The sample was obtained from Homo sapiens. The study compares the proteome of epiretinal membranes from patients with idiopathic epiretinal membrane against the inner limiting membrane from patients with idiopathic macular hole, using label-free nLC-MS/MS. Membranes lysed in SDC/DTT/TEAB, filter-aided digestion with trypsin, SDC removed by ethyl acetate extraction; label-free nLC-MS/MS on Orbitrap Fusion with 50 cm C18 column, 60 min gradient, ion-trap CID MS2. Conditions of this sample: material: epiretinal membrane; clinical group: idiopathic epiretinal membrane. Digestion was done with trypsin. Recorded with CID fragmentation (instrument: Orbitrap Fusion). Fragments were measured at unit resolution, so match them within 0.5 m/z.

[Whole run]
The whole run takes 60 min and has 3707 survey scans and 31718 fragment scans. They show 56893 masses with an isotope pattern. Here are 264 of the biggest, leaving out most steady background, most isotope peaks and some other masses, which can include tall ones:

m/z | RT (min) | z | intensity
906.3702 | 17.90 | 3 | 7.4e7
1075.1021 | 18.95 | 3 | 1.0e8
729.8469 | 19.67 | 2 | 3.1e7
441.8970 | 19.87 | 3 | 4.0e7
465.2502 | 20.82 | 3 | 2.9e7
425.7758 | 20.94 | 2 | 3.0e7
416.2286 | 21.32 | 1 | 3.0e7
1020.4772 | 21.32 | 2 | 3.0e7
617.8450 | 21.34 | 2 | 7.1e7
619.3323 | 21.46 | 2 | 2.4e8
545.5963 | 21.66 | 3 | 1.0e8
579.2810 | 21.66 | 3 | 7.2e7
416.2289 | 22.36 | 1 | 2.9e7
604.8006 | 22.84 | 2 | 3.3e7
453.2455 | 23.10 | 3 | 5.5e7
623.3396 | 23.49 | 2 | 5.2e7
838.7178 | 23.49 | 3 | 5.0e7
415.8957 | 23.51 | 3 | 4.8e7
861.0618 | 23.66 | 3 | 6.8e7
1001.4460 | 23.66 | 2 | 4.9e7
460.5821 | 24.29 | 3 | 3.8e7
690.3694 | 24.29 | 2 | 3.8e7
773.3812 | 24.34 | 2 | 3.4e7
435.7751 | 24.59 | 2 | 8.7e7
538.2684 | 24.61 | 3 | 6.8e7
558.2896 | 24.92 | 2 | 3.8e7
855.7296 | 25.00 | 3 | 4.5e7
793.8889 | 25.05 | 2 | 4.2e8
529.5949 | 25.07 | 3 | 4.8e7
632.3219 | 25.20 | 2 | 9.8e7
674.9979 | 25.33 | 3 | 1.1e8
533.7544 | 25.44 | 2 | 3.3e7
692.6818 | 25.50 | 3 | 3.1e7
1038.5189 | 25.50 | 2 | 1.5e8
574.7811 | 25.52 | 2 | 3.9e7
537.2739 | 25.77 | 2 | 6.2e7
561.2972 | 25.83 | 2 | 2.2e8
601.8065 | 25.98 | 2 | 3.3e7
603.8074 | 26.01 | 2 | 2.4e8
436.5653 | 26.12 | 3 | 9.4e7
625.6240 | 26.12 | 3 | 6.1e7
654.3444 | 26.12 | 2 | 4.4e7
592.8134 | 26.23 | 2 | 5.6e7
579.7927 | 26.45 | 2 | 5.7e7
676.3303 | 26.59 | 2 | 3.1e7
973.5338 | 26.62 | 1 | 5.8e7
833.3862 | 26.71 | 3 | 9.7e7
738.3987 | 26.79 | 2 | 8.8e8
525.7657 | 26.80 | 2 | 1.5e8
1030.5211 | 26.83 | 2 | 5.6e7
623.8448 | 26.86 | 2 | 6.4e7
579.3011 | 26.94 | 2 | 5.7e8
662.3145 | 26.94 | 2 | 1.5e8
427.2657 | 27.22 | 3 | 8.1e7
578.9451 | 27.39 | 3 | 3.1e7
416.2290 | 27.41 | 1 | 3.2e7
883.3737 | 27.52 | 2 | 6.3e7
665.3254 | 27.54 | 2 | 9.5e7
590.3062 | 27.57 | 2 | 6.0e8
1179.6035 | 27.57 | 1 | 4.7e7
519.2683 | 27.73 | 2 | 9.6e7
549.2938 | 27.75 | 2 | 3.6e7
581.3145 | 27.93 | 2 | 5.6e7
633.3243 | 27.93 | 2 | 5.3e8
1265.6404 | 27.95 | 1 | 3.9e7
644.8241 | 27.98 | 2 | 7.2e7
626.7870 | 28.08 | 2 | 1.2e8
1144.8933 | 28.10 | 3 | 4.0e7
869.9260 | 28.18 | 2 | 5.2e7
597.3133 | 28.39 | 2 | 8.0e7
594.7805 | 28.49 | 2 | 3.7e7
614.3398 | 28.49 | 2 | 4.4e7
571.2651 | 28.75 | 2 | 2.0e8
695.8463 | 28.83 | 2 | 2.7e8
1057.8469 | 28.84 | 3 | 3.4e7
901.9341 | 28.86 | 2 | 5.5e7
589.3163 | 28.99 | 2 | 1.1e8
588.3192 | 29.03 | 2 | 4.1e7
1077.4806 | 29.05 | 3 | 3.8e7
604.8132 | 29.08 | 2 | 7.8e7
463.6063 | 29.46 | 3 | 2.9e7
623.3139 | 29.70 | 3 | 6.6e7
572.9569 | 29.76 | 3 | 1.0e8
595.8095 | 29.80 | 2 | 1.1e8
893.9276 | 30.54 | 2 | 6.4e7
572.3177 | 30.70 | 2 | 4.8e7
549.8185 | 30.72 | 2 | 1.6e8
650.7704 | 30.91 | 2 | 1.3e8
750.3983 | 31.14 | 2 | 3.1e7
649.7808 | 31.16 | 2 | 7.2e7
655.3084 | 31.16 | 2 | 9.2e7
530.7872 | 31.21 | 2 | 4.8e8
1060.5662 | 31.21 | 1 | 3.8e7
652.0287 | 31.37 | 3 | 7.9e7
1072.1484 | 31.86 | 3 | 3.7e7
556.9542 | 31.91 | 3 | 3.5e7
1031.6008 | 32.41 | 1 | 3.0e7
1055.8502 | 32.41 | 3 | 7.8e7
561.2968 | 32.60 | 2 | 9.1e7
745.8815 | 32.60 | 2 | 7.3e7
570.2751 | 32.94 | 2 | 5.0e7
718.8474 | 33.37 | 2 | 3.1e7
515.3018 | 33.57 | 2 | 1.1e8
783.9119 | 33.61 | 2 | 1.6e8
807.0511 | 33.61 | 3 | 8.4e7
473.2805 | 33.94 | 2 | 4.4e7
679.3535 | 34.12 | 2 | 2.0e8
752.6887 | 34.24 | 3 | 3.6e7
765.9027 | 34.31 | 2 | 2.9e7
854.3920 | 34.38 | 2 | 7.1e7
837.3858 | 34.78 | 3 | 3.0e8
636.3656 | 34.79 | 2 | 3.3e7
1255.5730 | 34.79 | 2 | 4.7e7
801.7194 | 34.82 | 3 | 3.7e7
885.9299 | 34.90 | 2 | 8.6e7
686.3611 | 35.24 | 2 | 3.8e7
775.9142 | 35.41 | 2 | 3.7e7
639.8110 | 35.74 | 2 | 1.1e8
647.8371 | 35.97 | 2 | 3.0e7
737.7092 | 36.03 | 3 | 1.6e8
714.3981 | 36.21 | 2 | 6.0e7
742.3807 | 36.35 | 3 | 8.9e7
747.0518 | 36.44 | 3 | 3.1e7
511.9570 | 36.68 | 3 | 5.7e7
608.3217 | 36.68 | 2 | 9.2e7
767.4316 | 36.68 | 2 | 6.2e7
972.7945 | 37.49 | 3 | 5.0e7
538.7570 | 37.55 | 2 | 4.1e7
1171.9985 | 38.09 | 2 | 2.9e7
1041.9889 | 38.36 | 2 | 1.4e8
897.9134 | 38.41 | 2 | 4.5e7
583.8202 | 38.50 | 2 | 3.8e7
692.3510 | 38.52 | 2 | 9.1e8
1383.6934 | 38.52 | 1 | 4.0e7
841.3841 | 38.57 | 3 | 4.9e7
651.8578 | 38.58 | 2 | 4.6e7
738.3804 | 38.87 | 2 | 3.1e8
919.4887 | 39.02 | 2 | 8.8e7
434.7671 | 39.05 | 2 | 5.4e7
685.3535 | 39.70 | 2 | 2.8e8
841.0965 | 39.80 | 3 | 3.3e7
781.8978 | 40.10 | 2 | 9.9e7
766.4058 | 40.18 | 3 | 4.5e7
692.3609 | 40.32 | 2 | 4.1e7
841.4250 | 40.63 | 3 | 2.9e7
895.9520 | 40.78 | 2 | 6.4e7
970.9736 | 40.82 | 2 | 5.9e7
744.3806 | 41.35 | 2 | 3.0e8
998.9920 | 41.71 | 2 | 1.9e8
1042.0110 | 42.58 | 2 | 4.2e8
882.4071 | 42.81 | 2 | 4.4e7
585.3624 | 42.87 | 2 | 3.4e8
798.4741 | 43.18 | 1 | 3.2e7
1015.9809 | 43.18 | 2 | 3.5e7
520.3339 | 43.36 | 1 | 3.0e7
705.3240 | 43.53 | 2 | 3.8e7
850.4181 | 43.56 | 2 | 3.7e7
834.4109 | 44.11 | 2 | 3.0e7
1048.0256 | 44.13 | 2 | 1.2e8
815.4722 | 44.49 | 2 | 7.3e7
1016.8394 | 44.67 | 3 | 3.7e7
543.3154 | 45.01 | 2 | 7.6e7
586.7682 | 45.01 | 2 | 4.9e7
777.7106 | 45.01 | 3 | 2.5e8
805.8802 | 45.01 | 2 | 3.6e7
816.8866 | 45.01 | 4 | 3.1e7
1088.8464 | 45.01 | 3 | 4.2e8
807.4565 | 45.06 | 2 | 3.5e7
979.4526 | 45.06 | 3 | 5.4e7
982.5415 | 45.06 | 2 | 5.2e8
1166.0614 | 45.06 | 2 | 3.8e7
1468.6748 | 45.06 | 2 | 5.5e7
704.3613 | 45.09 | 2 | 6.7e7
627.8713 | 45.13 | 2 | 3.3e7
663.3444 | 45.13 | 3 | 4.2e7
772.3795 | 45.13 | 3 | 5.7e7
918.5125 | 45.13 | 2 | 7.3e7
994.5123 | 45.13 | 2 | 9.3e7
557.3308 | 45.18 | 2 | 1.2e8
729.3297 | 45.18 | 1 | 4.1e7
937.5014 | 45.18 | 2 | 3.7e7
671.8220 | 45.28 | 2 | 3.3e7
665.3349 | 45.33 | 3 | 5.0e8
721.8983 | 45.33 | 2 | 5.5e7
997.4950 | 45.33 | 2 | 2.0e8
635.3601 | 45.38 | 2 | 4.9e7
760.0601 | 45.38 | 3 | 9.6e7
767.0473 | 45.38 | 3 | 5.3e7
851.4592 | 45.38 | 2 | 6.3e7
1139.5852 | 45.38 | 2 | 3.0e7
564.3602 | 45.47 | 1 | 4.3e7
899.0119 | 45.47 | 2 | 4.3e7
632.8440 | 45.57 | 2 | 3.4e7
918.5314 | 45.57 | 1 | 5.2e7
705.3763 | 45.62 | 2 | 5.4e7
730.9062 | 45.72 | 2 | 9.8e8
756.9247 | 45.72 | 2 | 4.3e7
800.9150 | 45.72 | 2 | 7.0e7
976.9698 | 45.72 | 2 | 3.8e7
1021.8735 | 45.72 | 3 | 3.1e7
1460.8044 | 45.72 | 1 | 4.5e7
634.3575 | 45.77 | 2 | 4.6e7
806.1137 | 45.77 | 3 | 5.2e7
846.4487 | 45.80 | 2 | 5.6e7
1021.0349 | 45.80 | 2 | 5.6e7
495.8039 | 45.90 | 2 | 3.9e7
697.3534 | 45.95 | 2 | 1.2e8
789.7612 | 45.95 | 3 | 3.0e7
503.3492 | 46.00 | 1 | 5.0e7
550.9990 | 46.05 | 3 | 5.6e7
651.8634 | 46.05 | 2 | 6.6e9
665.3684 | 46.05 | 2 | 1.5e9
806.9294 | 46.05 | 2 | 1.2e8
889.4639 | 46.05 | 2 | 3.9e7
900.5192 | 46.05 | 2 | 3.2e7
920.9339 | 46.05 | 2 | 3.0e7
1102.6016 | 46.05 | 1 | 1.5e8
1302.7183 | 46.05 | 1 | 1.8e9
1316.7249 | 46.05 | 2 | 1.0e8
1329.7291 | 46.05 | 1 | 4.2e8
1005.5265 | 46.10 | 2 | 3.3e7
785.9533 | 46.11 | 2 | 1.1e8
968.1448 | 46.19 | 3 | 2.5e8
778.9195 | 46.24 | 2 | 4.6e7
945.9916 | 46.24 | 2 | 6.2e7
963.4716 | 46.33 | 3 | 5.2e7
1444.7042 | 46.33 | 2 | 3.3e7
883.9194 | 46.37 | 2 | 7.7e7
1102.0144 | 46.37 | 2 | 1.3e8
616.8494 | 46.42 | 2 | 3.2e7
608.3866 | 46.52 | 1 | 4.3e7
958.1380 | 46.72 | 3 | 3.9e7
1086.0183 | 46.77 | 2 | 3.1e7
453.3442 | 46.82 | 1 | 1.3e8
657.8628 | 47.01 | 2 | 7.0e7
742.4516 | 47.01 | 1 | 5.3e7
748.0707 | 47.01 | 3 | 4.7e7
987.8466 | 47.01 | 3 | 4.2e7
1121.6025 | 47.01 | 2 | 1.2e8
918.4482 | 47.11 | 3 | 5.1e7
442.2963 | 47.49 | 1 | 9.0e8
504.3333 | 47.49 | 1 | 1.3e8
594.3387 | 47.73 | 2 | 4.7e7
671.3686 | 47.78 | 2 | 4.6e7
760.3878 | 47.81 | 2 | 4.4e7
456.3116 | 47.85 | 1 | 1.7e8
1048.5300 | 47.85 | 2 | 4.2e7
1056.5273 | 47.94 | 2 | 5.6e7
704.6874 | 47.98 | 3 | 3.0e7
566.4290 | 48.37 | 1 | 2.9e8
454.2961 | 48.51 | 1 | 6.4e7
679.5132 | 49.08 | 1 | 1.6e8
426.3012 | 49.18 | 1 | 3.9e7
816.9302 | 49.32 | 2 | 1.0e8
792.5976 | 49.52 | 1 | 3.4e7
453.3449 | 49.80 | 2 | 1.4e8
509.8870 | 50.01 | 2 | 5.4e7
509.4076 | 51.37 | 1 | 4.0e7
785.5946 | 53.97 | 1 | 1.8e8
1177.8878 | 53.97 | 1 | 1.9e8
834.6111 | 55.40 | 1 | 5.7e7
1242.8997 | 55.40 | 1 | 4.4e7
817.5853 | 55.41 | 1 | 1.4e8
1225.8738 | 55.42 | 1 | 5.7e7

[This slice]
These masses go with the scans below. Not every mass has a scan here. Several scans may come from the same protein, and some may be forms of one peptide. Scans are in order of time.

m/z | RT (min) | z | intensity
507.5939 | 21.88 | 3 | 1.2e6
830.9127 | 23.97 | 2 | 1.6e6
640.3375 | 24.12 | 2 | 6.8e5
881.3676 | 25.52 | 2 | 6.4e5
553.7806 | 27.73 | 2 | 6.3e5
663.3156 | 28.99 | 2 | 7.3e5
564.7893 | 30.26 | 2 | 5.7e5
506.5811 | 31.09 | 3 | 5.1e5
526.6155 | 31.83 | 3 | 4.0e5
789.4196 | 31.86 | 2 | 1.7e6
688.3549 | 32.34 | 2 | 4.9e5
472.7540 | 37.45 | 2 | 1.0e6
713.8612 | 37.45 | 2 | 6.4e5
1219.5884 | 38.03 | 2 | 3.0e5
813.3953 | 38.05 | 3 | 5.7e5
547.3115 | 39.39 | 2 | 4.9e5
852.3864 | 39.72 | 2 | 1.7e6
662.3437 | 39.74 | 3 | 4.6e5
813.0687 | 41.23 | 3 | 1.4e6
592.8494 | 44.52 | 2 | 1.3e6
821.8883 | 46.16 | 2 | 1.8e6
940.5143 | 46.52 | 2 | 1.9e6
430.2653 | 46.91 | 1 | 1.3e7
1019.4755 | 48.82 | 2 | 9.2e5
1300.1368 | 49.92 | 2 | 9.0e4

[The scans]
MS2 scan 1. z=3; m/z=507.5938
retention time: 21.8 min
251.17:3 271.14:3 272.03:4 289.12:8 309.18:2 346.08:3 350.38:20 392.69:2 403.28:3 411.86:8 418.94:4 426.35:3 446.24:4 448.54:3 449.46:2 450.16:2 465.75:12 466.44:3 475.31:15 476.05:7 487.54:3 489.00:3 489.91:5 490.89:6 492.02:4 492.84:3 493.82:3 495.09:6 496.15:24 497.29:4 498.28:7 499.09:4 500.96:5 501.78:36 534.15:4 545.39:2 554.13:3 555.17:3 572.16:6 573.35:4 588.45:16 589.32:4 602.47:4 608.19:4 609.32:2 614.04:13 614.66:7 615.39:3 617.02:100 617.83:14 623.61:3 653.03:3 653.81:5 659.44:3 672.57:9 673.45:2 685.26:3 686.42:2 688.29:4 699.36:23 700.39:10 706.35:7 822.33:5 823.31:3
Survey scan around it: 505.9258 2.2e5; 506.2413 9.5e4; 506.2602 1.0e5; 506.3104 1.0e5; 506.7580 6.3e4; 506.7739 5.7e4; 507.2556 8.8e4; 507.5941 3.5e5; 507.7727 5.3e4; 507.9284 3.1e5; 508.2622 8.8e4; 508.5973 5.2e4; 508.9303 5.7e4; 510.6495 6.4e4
Top hit: C[Carbamidomethyl]QGPELHPGVASIR, almost certain
Assignments: b_2 289.12 | b_3 346.08 | y_7++ 350.38 | b_7++ or y_12+++ 411.86 | y_4 446.24 | y_9++ 475.31 | prec-H2O+++ 501.78 | y_5 545.39 | b_5 572.16 | y_11++ 588.45 | y_6 602.47 | y_12++ 617.02 | b_6 685.26 | y_7 699.36 | y_7 M+1 700.39 | b_7 822.33 | b_7 M+1 823.31

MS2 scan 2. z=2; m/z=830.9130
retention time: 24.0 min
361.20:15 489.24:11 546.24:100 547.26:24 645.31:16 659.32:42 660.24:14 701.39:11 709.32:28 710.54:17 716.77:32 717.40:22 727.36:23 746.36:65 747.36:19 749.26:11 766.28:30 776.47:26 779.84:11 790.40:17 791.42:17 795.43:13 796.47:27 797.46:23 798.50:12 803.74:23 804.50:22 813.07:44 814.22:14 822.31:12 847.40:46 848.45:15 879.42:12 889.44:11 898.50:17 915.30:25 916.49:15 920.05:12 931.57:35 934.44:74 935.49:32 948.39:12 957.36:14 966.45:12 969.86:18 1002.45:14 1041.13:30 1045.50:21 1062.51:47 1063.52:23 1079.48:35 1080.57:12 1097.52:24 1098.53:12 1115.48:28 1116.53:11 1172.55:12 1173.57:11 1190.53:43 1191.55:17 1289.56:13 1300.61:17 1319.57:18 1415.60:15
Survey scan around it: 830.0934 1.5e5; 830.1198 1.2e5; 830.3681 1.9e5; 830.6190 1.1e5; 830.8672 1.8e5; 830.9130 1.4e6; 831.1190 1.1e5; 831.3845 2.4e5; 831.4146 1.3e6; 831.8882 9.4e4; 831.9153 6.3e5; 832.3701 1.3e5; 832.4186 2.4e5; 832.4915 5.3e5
Top hit: EVLEQQSTSLGQDAR, almost certain
Assignments: y_3 361.20 | y_4 489.24 | y_5 546.24 | y_5 M+1 547.26 | y_6 659.32 | y_6 M+1 660.24 | b_6-H2O 709.32 | y_13++ 716.77 | b_6 727.36 | y_7 746.36 | y_7 M+1 747.36 | y_14++ 766.28 | y_8 847.40 | y_8 M+1 848.45 | b_8 915.30 | b_8 M+1 916.49 | y_9 934.44 | y_9 M+1 935.49 | b_9 1002.45 | y_10-NH3 1045.50 | y_10 1062.51 | y_10 M+1 1063.52 | b_10-H2O 1097.52 | b_10 1115.48 | b_10 M+1 1116.53 | b_11 1172.55 | y_11 1190.53 | y_11 M+1 1191.55 | b_12 1300.61 | y_12 1319.57 | b_13 1415.60

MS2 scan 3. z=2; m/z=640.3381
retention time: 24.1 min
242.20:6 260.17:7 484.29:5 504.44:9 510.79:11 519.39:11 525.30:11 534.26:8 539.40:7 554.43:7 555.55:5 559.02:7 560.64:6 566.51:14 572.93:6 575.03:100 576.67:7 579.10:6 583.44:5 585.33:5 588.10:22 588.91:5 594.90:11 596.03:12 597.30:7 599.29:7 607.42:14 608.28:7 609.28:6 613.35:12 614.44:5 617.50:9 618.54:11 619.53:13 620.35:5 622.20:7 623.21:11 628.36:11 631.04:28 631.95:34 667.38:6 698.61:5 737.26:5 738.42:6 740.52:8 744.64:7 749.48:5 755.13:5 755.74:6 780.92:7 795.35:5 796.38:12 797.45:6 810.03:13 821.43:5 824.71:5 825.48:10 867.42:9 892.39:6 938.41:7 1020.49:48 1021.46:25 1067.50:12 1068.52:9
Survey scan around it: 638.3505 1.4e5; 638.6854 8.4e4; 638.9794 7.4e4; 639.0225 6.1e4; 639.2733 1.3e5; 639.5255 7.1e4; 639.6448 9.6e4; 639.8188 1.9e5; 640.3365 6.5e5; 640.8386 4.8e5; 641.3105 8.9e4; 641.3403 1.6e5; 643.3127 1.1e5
Top hit: LVEAAEAHAQQL, almost certain
Assignments: y_2-H2O 242.20 | y_2 260.17 | b_5 484.29 | b_10++ 510.79 | y_10-H2O++ 525.30 | y_10++ 534.26 | b_11++ or y_11-H2O++ 575.03 | a_6 585.33 | b_6 613.35 | b_6 M+1 614.44 | y_6 667.38 | y_7 796.38 | y_7 M+1 797.45 | b_8 821.43 | y_8 867.42 | b_9 892.39 | y_9 938.41 | b_10 1020.49 | b_10 M+1 1021.46 | y_10 1067.50 | y_10 M+1 1068.52

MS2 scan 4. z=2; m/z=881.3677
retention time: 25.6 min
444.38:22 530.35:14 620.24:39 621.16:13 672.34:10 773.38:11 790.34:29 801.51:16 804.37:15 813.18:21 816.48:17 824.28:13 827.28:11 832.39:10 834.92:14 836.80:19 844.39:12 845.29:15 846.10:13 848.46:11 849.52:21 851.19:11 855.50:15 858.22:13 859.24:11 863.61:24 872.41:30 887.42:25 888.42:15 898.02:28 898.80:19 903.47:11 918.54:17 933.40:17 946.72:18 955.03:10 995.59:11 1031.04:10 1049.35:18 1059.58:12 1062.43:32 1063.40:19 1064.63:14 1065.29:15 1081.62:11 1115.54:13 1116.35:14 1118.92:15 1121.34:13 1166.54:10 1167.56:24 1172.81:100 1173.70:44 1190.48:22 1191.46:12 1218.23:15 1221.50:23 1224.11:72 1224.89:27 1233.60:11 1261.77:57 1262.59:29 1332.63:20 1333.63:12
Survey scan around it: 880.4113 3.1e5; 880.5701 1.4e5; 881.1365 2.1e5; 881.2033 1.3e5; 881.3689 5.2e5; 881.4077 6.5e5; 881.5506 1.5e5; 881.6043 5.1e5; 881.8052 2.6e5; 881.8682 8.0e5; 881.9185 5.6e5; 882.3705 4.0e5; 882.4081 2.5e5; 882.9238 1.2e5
Top hit: C[Carbamidomethyl]PGDAAQEEEELEER, almost certain
Assignments: y_14++ 801.51 | y_6 804.37 | prec-H2O++ 872.41 | y_7 933.40 | y_8 1062.43 | y_8 M+1 1063.40 | y_9 1190.48 | y_9 M+1 1191.46 | y_10 1261.77 | y_10 M+1 1262.59 | y_11 1332.63 | y_11 M+1 1333.63

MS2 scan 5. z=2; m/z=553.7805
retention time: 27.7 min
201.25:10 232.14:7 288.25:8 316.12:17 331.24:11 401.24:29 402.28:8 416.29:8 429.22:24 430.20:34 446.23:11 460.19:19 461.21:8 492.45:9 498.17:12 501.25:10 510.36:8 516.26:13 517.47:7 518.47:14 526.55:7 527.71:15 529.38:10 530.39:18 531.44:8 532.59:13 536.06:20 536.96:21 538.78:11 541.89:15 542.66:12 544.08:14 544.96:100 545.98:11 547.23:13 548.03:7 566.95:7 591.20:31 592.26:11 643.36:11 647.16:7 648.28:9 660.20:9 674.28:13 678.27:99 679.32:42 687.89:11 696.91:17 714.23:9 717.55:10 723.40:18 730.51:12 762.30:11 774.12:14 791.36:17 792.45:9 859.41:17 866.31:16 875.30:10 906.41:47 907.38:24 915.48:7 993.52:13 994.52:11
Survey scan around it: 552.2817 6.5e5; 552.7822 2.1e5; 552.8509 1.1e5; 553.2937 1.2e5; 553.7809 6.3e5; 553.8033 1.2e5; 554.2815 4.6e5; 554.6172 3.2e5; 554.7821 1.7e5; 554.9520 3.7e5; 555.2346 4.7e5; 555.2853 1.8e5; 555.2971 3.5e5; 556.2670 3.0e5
Top hit: ISDISMEVGR, almost certain
Assignments: y_2 232.14 | b_3 316.12 | y_3 331.24 | a_4 401.24 | b_4 429.22 | y_4 460.19 | y_4 M+1 461.21 | b_5-H2O 498.17 | b_5 516.26 | prec-H2O++ 544.96 | y_5 591.20 | y_5 M+1 592.26 | b_6 647.16 | y_6 678.27 | y_6 M+1 679.32 | y_7 791.36 | y_7 M+1 792.45 | b_8 875.30 | y_8 906.41 | y_8 M+1 907.38 | y_9 993.52

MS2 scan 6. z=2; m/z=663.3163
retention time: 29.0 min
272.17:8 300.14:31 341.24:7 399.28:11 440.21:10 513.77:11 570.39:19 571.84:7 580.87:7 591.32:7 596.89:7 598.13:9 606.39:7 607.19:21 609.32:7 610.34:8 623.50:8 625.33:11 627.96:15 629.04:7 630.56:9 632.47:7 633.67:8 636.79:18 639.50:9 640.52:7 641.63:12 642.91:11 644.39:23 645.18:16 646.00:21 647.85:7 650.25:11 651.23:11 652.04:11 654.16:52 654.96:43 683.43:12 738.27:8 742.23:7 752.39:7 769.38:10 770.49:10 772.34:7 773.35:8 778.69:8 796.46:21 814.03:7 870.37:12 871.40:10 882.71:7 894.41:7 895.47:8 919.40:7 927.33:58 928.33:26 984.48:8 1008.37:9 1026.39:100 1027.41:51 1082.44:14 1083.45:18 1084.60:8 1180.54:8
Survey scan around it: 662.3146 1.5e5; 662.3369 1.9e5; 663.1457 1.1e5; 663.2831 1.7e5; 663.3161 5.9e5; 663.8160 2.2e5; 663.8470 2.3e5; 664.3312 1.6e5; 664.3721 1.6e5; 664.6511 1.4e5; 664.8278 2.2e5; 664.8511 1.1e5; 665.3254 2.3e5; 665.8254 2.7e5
Top hit: IWVGTC[Carbamidomethyl]SDYPK, almost certain
Assignments: a_2 272.17 | b_2 300.14 | b_3 399.28 | y_9++ 513.77 | y_5-H2O 591.32 | y_5 609.32 | prec-H2O++ 654.16 | y_6-NH3 752.39 | y_6 769.38 | y_7 870.37 | b_8 919.40 | y_8 927.33 | y_8 M+1 928.33 | y_9 1026.39 | y_9 M+1 1027.41 | b_9 1082.44

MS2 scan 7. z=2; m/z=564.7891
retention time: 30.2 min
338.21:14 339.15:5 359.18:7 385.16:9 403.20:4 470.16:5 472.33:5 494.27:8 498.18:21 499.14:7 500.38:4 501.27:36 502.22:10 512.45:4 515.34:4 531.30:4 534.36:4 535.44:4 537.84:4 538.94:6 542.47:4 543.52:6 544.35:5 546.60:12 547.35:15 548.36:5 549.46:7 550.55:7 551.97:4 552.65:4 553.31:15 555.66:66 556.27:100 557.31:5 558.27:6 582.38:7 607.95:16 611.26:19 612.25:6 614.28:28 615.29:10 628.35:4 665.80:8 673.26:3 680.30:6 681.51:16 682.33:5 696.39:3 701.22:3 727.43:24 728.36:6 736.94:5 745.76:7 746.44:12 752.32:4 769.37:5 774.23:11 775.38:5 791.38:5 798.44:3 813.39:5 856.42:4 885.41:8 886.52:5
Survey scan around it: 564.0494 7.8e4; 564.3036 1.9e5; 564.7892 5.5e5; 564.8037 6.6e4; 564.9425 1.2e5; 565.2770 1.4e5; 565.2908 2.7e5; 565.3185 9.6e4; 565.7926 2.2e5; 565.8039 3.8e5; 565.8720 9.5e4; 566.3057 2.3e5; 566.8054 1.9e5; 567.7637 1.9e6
Top hit: QDSALLYYR, almost certain
Assignments: y_2 338.21 | b_4-NH3 385.16 | b_5-NH3 498.18 | b_5-NH3 M+1 499.14 | y_3 501.27 | y_3 M+1 502.22 | b_5 515.34 | prec-H2O++ 556.27 | b_6-NH3 611.26 | b_6-NH3 M+1 612.25 | y_4 614.28 | y_4 M+1 615.29 | b_6 628.35 | y_5 727.43 | y_5 M+1 728.36 | b_7 791.38 | y_6 798.44 | y_7 885.41 | y_7 M+1 886.52

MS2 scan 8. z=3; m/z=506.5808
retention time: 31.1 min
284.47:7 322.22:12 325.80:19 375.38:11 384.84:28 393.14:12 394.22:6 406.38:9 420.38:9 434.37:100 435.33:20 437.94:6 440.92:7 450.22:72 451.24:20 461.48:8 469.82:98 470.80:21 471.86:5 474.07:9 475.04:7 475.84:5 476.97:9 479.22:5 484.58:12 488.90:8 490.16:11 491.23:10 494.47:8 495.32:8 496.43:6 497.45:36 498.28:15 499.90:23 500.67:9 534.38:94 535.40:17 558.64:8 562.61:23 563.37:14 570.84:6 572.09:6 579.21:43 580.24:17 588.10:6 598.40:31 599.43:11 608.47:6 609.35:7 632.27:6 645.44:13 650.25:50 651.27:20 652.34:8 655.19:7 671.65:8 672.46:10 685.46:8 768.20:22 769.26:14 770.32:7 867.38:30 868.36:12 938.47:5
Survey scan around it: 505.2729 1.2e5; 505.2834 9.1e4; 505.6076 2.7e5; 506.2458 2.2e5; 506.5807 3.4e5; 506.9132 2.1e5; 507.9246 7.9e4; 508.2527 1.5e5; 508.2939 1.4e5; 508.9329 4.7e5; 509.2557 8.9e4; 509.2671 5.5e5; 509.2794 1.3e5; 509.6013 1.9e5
Top hit: HC[Carbamidomethyl]EVELVAEGAFR isolated at M+1, almost certain
Assignments: y_2 322.22 | y_6++ 325.80 | y_7++ 375.38 | b_6++ 384.84 | y_3 393.14 | b_7++ 434.37 | y_4 450.22 | y_4 M+1 451.24 | b_8++ 469.82 | b_9++ 534.38 | b_10++ 562.61 | y_5 579.21 | y_5 M+1 580.24 | b_11++ 598.40 | y_6-H2O 632.27 | y_6 650.25 | y_6 M+1 651.27 | b_5 655.19 | b_12++ 671.65 | b_6 768.20 | b_6 M+1 769.26 | b_7 867.38 | b_7 M+1 868.36 | b_8 938.47

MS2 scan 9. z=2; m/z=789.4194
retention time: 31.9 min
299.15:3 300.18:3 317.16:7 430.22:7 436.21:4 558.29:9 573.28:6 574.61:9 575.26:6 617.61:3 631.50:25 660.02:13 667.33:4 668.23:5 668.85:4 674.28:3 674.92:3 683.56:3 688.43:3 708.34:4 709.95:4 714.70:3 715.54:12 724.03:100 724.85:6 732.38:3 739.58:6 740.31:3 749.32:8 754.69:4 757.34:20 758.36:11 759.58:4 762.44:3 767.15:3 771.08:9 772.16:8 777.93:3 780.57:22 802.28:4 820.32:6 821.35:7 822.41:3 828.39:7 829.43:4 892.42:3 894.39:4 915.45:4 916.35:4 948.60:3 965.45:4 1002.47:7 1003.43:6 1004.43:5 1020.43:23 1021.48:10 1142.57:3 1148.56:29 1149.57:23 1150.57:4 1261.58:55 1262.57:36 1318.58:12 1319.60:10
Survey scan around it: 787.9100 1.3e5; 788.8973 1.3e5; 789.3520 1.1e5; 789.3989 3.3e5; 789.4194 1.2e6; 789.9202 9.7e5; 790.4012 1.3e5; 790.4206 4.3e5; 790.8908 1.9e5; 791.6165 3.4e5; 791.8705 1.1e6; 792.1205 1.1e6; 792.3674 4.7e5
Compared with scan 3, the neutral mass is about 298.16 Da heavier. Shared peaks include that scan's b_8, b_9 and b_10. Shifted by that mass, divided by the ion's charge: that scan's b_10++ to 660.02 (b_13++ here), y_2 to 558.29 (y_5 here), y_6 to 965.45 (y_9 here).
Top hit: LVEAAEAHAQQLGQL, almost certain
Assignments: y_3-H2O 299.15 | y_3-NH3 300.18 | y_3 317.16 | y_4 430.22 | y_5 558.29 | b_12++ 631.50 | b_13++ 660.02 | y_6-H2O 668.23 | b_14++ or y_14-H2O++ 724.03 | y_7-NH3 740.31 | y_7 757.34 | y_7 M+1 758.36 | prec-H2O++ 780.57 | b_8 821.35 | b_8 M+1 822.41 | b_9 892.42 | y_8 894.39 | y_9 965.45 | b_10-H2O 1002.47 | b_10 1020.43 | b_10 M+1 1021.48 | b_11 1148.56 | b_11 M+1 1149.57 | b_12 1261.58 | b_12 M+1 1262.57 | b_13 1318.58 | b_13 M+1 1319.60

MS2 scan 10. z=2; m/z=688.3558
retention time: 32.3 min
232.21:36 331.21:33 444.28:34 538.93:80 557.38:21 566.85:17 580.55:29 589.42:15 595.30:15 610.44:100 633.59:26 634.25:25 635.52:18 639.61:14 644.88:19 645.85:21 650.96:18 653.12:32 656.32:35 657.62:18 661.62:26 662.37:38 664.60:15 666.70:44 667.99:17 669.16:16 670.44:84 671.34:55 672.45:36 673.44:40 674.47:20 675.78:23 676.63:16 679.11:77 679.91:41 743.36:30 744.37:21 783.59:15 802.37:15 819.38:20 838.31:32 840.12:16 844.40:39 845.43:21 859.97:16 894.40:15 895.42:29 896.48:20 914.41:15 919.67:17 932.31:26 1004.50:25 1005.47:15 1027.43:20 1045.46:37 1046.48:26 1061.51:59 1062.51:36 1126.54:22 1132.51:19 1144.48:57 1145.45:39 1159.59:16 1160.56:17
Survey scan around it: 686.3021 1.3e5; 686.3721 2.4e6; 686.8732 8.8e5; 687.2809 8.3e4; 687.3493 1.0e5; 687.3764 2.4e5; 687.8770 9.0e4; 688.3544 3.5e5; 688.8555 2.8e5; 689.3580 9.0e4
Top hit: GVSAGC[Carbamidomethyl]TADLLVGR, almost certain
Assignments: y_2 232.21 | y_3 331.21 | y_4 444.28 | y_5 557.38 | y_11++ 566.85 | y_12++ 610.44 | prec-H2O++ 679.11 | y_7 743.36 | b_9 819.38 | y_8 844.40 | y_8 M+1 845.43 | b_10-H2O 914.41 | b_10 932.31 | y_9 1004.50 | y_9 M+1 1005.47 | b_11-H2O 1027.43 | b_11 1045.46 | b_11 M+1 1046.48 | y_10 1061.51 | y_10 M+1 1062.51 | b_12-H2O 1126.54 | y_11 1132.51 | b_12 1144.48 | b_12 M+1 1145.45

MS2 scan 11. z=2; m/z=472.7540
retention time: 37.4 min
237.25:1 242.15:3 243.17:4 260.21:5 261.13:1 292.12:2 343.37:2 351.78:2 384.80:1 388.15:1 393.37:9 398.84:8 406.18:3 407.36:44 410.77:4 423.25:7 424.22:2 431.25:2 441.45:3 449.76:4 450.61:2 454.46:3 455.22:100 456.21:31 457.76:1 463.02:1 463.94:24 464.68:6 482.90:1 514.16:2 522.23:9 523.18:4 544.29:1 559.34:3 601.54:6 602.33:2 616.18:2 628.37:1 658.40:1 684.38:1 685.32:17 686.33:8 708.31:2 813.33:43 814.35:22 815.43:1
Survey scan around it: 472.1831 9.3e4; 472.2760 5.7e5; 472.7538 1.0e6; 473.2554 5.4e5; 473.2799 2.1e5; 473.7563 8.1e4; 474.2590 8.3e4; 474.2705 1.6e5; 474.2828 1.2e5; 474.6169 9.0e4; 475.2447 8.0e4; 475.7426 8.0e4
Top hit: VHWVYQL, highly likely
Assignments: y_2-H2O 242.15 | y_2-NH3 243.17 | y_2 260.21 | b_6++ 407.36 | prec-H2O++ 463.94 | y_4 or b_4 522.23 | b_5 685.32 | b_5 M+1 686.33 | y_5 708.31 | b_6 813.33 | b_6 M+1 814.35

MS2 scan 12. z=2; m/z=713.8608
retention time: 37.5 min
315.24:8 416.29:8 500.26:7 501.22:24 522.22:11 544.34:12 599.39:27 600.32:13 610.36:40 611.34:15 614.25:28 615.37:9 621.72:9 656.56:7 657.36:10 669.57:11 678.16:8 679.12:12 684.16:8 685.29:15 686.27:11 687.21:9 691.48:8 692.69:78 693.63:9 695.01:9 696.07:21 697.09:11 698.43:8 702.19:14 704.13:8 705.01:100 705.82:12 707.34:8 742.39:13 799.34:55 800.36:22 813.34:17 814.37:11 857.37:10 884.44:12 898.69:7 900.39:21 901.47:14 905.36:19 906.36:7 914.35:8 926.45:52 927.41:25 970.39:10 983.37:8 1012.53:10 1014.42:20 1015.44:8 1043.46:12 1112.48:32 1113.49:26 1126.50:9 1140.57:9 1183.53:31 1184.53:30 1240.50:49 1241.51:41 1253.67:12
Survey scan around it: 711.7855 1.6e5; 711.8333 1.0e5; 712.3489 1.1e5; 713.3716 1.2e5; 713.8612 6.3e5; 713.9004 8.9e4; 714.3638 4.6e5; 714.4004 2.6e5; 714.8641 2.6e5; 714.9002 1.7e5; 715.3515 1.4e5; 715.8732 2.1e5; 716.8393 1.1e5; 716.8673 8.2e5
Compared with scan 11, this peptide measures about 482.21 Da heavier. The two peak together, so the shorter may have broken off the longer in the ion source. Recurring here: scan 11's b_5 and b_6. Moved by the same mass: that scan's y_2 to 742.39 (y_8 here).
Top hit: VHWVYQLGEAGPA, almost certain
Assignments: y_4 315.24 | y_6 501.22 | b_4 522.22 | y_7 614.25 | y_7 M+1 615.37 | a_5 657.36 | b_5 685.29 | prec-H2O++ 705.01 | y_8 742.39 | b_6 813.34 | b_6 M+1 814.37 | y_9 905.36 | y_9 M+1 906.36 | b_7 926.45 | b_7 M+1 927.41 | b_8 983.37 | b_9 1112.48 | b_9 M+1 1113.49 | b_10 1183.53 | b_11 1240.50 | b_11 M+1 1241.51

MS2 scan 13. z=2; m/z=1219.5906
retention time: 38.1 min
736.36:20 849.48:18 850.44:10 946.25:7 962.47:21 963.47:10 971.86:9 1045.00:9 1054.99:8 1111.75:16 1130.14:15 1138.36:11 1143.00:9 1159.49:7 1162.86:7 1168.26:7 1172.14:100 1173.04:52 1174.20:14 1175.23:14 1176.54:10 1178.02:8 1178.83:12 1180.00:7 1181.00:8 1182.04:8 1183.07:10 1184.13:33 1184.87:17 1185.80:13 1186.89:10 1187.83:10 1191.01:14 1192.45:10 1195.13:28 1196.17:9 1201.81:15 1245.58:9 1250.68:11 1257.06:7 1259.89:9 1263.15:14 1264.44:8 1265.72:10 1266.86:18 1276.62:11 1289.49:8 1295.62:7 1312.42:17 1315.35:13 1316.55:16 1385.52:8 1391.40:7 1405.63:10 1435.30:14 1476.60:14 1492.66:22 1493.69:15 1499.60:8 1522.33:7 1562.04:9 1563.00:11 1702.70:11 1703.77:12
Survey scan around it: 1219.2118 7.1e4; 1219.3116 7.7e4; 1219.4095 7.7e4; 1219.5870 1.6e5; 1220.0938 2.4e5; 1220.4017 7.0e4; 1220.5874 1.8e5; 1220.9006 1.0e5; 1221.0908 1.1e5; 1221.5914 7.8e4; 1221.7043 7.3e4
Top hit: LSQM[Oxidation]QTQISETNVILSMDNNR, highly likely
Assignments: y_6 736.36 | y_7 849.48 | y_7 M+1 850.44 | b_8 946.25 | y_8 962.47 | y_8 M+1 963.47 | y_20++ 1162.86 | b_11-H2O 1245.58 | y_11 1276.62 | y_12 1405.63 | b_13 1476.60 | y_13 1492.66 | y_13 M+1 1493.69 | b_15 1702.70 | b_15 M+1 1703.77

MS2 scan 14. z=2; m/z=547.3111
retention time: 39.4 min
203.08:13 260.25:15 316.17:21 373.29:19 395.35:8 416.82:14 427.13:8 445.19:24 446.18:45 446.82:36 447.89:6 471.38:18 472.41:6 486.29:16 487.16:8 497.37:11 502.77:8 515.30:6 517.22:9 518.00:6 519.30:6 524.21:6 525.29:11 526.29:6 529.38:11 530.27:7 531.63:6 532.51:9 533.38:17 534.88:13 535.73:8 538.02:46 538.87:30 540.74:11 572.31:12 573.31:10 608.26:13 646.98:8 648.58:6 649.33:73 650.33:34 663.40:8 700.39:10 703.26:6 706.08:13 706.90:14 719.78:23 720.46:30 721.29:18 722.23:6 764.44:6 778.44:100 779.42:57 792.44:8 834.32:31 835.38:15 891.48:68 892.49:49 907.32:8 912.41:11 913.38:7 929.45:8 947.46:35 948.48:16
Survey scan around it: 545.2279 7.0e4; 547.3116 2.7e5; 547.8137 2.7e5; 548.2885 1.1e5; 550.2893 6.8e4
Top hit: SDIEYILIK, almost certain
Assignments: b_2 203.08 | y_2 260.25 | b_3 316.17 | y_3 373.29 | b_4-H2O 427.13 | b_4 445.19 | y_7++ 446.18 | y_4 486.29 | prec-H2O++ 538.02 | b_5 608.26 | y_5 649.33 | y_5 M+1 650.33 | b_6-H2O 703.26 | y_6 778.44 | y_6 M+1 779.42 | b_7 834.32 | b_7 M+1 835.38 | y_7 891.48 | y_7 M+1 892.49 | b_8-H2O 929.45 | b_8 947.46 | b_8 M+1 948.48

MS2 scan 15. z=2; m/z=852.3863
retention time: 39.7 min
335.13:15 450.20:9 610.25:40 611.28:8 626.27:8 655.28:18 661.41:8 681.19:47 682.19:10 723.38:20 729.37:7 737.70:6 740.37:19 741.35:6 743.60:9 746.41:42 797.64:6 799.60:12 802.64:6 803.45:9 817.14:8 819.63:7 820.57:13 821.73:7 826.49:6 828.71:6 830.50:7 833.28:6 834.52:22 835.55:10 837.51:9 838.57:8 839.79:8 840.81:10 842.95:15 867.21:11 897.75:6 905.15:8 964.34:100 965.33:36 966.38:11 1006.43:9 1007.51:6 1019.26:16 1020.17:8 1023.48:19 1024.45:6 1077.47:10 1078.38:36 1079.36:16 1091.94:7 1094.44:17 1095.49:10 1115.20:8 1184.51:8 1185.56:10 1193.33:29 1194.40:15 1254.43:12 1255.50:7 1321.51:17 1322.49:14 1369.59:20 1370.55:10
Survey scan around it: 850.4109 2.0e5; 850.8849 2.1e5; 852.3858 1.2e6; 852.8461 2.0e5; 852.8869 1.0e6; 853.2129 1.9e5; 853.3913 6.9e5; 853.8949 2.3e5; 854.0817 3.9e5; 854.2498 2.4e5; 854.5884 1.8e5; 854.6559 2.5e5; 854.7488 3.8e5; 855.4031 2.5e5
Top hit: VLGLQDNPWAC[Carbamidomethyl]DC[Carbamidomethyl]R, almost certain
Assignments: y_2 335.13 | y_3 450.20 | y_4 610.25 | y_4 M+1 611.28 | b_6 626.27 | y_10++ 661.41 | y_5 681.19 | y_5 M+1 682.19 | b_7-NH3 723.38 | b_7 740.37 | b_7 M+1 741.35 | y_12++ 746.41 | b_8 837.51 | y_6 867.21 | y_7 964.34 | y_7 M+1 965.33 | b_9-NH3 1006.43 | b_9-NH3 M+1 1007.51 | b_9 1023.48 | b_9 M+1 1024.45 | b_10-NH3 1077.47 | y_8 1078.38 | y_8 M+1 1079.36 | b_10 1094.44 | b_10 M+1 1095.49 | y_9 1193.33 | y_9 M+1 1194.40 | b_11 1254.43 | b_11 M+1 1255.50 | y_10 1321.51 | y_10 M+1 1322.49 | b_12 1369.59 | b_12 M+1 1370.55

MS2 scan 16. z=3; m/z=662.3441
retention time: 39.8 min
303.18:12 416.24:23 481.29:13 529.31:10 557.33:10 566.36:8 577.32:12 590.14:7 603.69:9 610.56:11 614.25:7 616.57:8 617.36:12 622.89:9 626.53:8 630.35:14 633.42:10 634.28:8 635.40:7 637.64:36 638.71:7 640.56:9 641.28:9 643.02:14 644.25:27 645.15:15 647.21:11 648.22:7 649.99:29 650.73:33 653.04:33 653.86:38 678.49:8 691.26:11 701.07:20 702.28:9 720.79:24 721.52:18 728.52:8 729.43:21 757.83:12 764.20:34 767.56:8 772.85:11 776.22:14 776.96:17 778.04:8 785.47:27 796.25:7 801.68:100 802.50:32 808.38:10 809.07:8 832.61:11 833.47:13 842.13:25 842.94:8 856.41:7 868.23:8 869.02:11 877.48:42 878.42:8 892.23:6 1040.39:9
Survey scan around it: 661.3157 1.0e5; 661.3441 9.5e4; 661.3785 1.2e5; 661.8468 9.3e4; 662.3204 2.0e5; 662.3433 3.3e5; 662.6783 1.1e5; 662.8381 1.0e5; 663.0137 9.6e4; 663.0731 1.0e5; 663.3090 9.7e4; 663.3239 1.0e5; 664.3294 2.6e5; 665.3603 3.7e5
Top hit: ETHQLLQDSTMATLLAGR, almost certain
Assignments: y_3 303.18 | y_4 416.24 | y_5 529.31 | b_10++ 577.32 | y_6 630.35 | b_11++ 643.02 | b_12++ 678.49 | b_14++ 785.47 | y_8 832.61 | b_15++ 842.13 | b_16++ 877.48

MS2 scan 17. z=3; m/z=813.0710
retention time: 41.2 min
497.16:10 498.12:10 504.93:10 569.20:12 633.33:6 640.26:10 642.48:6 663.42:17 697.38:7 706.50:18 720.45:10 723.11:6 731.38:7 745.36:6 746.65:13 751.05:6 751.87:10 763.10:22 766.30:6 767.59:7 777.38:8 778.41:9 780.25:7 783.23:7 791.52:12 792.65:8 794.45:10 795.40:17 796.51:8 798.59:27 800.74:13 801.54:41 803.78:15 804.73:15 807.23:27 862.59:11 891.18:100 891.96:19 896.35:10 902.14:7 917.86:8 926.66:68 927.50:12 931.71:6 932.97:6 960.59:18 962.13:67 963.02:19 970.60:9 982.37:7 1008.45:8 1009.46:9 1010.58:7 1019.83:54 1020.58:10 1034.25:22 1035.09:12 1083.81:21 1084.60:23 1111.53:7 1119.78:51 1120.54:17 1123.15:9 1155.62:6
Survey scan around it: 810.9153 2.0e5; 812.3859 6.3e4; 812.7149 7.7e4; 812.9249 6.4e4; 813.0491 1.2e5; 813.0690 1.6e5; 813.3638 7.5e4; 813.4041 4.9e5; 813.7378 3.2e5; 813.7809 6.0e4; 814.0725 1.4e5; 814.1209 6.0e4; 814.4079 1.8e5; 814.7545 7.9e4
Top hit: QAAEDAAGQALQQADHTWATVVR, almost certain
Assignments: b_5-H2O 497.16 | b_11-H2O++ 504.93 | b_7-NH3 640.26 | y_12++ 706.50 | y_6 731.38 | y_13++ 763.10 | y_14++ 798.59 | prec-H2O+++ 807.23 | y_15++ 862.59 | y_16++ 891.18 | b_10-NH3 896.35 | y_17++ 926.66 | y_18++ 962.13 | b_19++ 982.37 | y_19++ 1019.83 | y_9 1084.60 | y_21++ 1119.78 | b_22-H2O++ 1123.15 | y_10 1155.62

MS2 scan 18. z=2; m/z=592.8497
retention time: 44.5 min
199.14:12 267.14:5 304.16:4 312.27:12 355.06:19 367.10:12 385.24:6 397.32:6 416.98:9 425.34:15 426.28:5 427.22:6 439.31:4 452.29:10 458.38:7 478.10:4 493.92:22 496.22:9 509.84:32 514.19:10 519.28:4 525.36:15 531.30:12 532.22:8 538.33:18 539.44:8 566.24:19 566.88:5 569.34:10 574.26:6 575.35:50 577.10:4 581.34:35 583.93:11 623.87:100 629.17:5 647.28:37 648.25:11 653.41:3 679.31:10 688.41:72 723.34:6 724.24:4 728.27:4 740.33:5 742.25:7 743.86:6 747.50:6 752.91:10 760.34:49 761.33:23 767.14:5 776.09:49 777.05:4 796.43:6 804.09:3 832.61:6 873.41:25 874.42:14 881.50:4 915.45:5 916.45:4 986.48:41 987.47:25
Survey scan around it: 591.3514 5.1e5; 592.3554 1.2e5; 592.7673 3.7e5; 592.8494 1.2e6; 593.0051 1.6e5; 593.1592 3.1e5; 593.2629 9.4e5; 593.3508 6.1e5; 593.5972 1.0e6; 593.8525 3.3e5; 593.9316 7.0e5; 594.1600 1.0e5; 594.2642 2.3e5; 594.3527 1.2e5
Top hit: VVLLLDDLER, almost certain
Assignments: b_2 199.14 | y_2 304.16 | b_3 312.27 | a_4 397.32 | b_4 425.34 | b_4 M+1 426.28 | y_8++ 493.92 | y_4-H2O 514.19 | y_4 532.22 | b_5 538.33 | b_5 M+1 539.44 | prec-H2O++ 583.93 | y_5-H2O 629.17 | y_5 647.28 | y_5 M+1 648.25 | b_6 653.41 | y_6-H2O 742.25 | y_6 760.34 | y_6 M+1 761.33 | y_7 873.41 | y_7 M+1 874.42 | b_8 881.50 | y_8 986.48 | y_8 M+1 987.47

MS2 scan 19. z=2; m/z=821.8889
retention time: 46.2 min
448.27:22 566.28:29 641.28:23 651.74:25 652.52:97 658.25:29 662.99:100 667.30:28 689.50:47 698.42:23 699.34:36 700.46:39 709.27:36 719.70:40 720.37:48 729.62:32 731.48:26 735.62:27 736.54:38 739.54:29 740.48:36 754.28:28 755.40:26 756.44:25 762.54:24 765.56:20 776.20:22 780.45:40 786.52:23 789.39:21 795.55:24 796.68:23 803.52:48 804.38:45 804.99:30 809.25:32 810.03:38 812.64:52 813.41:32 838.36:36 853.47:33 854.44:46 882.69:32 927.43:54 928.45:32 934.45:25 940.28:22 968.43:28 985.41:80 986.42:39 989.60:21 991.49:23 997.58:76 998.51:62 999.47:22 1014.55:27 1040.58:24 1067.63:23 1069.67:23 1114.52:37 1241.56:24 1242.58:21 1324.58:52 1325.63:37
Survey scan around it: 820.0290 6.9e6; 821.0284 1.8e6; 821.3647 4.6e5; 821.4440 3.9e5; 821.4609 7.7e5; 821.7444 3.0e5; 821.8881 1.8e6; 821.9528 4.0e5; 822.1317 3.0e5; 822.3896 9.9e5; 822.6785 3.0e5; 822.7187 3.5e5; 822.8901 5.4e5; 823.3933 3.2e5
Top hit: GFNPLEFENFSWR, almost certain
Assignments: y_3 448.27 | b_6-NH3 641.28 | b_6 658.25 | y_10++ 662.99 | y_5 709.27 | prec-H2O++ 812.64 | y_6 838.36 | b_8 934.45 | y_7-NH3 968.43 | y_7 985.41 | y_7 M+1 986.42 | y_8 1114.52 | y_10 1324.58 | y_10 M+1 1325.63

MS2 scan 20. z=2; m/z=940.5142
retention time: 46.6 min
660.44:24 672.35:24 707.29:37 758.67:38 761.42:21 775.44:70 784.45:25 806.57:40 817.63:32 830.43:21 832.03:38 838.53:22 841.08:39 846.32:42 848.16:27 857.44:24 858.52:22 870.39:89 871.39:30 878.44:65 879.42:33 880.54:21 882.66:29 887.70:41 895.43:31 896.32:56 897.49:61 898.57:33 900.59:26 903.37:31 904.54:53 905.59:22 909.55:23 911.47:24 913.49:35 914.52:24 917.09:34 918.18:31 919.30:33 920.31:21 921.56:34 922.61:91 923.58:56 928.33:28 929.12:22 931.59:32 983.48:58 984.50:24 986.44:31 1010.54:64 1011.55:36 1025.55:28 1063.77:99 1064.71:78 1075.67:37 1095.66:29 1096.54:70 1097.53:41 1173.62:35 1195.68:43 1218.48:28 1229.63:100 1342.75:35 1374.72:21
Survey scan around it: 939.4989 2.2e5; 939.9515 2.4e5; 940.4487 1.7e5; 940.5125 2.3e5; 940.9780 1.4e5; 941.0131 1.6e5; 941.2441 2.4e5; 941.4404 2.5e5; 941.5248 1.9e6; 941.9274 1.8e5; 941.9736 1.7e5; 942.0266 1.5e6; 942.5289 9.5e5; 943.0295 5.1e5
Top hit: AVQEGSLVLLYDFGAGLK, highly likely
Assignments: y_7 707.29 | b_8 784.45 | y_8 870.39 | y_8 M+1 871.39 | b_9 897.49 | b_9 M+1 898.57 | prec-H2O++ 931.59 | y_9 983.48 | y_9 M+1 984.50 | b_10 1010.54 | b_10 M+1 1011.55 | y_10 1096.54 | y_10 M+1 1097.53 | b_11 1173.62 | y_11 1195.68

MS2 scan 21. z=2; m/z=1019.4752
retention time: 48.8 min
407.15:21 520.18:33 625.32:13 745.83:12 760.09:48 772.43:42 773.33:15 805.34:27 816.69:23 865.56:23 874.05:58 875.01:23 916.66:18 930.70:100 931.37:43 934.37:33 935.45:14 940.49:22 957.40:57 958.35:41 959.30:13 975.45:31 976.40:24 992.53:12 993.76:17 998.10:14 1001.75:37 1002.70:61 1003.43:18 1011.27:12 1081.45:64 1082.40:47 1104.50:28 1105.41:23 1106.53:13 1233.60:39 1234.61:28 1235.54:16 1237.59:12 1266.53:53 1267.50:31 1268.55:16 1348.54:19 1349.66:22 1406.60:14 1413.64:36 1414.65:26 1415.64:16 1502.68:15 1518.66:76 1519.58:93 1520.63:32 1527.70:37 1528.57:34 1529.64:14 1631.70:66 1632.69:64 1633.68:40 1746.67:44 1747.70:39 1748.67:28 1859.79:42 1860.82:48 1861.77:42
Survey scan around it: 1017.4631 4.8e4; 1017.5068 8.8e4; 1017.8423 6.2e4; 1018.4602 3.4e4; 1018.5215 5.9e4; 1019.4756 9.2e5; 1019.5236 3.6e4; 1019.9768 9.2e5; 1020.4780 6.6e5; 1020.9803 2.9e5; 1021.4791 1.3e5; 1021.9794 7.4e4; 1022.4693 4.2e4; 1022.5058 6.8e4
Top hit: NIPWNFGQFEDGILDIC[Carbamidomethyl], almost certain
Assignments: y_3 407.15 | y_4 520.18 | b_5 625.32 | b_6 772.43 | b_6 M+1 773.33 | y_7 805.34 | y_8 934.37 | y_8 M+1 935.45 | b_8-NH3 940.49 | b_8 957.40 | b_8 M+1 958.35 | prec-NH3++ 1011.27 | y_9 1081.45 | y_9 M+1 1082.40 | b_9 1104.50 | b_9 M+1 1105.41 | b_10 1233.60 | b_10 M+1 1234.61 | y_11 1266.53 | y_11 M+1 1267.50 | b_11 1348.54 | y_12 1413.64 | y_12 M+1 1414.65 | b_13 1518.66 | y_13 1527.70 | y_13 M+1 1528.57 | b_14 1631.70 | b_14 M+1 1632.69 | b_15 1746.67 | b_15 M+1 1747.70 | b_16 1859.79 | b_16 M+1 1860.82

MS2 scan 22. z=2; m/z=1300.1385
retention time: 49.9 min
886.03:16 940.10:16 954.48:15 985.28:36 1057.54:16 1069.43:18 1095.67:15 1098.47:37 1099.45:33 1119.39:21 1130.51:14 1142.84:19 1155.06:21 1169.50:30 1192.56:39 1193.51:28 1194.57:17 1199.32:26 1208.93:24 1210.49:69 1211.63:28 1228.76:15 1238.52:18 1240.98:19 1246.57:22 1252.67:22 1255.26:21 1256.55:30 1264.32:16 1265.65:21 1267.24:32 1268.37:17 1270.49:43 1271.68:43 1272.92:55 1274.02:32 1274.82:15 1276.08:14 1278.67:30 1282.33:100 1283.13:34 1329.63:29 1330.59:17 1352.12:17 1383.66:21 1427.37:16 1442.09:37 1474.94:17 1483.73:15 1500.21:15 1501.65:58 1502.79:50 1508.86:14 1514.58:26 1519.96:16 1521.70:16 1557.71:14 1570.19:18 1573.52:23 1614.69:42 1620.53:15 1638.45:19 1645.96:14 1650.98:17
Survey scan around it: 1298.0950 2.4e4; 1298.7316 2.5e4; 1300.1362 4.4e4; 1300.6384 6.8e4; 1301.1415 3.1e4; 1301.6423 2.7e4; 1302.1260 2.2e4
Top hit: LDNLQQEIDFLTALYQAELSQM[Oxidation], about even
Assignments: b_8 954.48 | y_8 985.28 | b_9 1069.43 | y_9 1098.47 | y_10 1169.50 | y_11 1270.49 | y_11 M+1 1271.68 | b_11 1329.63 | b_11 M+1 1330.59 | y_12 1383.66 | b_13-H2O 1483.73 | b_13 1501.65 | b_13 M+1 1502.79 | b_14 1614.69

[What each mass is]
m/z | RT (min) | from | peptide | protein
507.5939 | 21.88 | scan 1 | C[Carbamidomethyl]QGPELHPGVASIR | LRIT1
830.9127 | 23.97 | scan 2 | EVLEQQSTSLGQDAR | LAMA5
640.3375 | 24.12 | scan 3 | LVEAAEAHAQQL | LAMA5
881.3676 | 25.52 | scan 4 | C[Carbamidomethyl]PGDAAQEEEELEER | CHADL
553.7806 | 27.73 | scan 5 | ISDISMEVGR | LAMA1
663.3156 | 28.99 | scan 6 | IWVGTC[Carbamidomethyl]SDYPK | CTHRC1
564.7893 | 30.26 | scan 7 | QDSALLYYR | LAMA5
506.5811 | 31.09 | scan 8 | HC[Carbamidomethyl]EVELVAEGAFR isolated at M+1 | CHADL
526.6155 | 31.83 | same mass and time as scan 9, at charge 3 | LVEAAEAHAQQLGQL | LAMA5
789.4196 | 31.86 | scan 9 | LVEAAEAHAQQLGQL | LAMA5
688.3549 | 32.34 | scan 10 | GVSAGC[Carbamidomethyl]TADLLVGR | LAMA5
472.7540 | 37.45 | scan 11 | VHWVYQL | LAMA5
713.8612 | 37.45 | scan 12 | VHWVYQLGEAGPA | LAMA5
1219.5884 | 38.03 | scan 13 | LSQM[Oxidation]QTQISETNVILSMDNNR | KRT1 (or a close relative), a contaminant
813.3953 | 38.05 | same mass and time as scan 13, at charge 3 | LSQM[Oxidation]QTQISETNVILSMDNNR | KRT1 (or a close relative), a contaminant
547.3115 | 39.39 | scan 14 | SDIEYILIK | LAMA1
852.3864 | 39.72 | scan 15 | VLGLQDNPWAC[Carbamidomethyl]DC[Carbamidomethyl]R | LRIT1
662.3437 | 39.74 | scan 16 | ETHQLLQDSTMATLLAGR | LAMA1
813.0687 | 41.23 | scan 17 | QAAEDAAGQALQQADHTWATVVR | LAMA5
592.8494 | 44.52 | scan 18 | VVLLLDDLER | LAMA5
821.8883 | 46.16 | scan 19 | GFNPLEFENFSWR | LAMA5
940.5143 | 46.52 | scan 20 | AVQEGSLVLLYDFGAGLK | LAMA5
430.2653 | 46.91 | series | likely a PEG-type polymer or detergent, in a series 44.026 Da apart in neutral mass | -
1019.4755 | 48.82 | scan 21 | NIPWNFGQFEDGILDIC[Carbamidomethyl] | TGM2
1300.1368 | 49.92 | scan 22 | LDNLQQEIDFLTALYQAELSQM[Oxidation] (uncertain) | KRT1 (or a close relative), a contaminant, if the peptide is right

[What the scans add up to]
- Scans 1 and 15: 2 peptides of Leucine-rich repeat, immunoglobulin-like domain and transmembrane domain-containing protein 1 (LRIT1, Q9P2V4). These scans cover residues 195-208 and 251-264 of its 623 residues.
- Scans 2, 3, 7, 9, 10, 11, 12, 17, 18, 19 and 20: 11 peptides of Laminin subunit alpha-5 (LAMA5, O15230). These scans cover residues 892-904, 2171-2180, 2234-2248, 2484-2498, 2533-2555, 2804-2816, 2992-3009, 3110-3123 and 3157-3165 of its 3695 residues.
- Scans 4 and 8: 2 peptides of Chondroadherin-like protein (CHADL, Q6NUI6). These scans cover residues 95-107 and 357-371 of its 762 residues.
- Scans 5, 14 and 16: 3 peptides of Laminin subunit alpha-1 (LAMA1, P25391). These scans cover residues 1315-1323, 1335-1344 and 2052-2069 of its 3075 residues.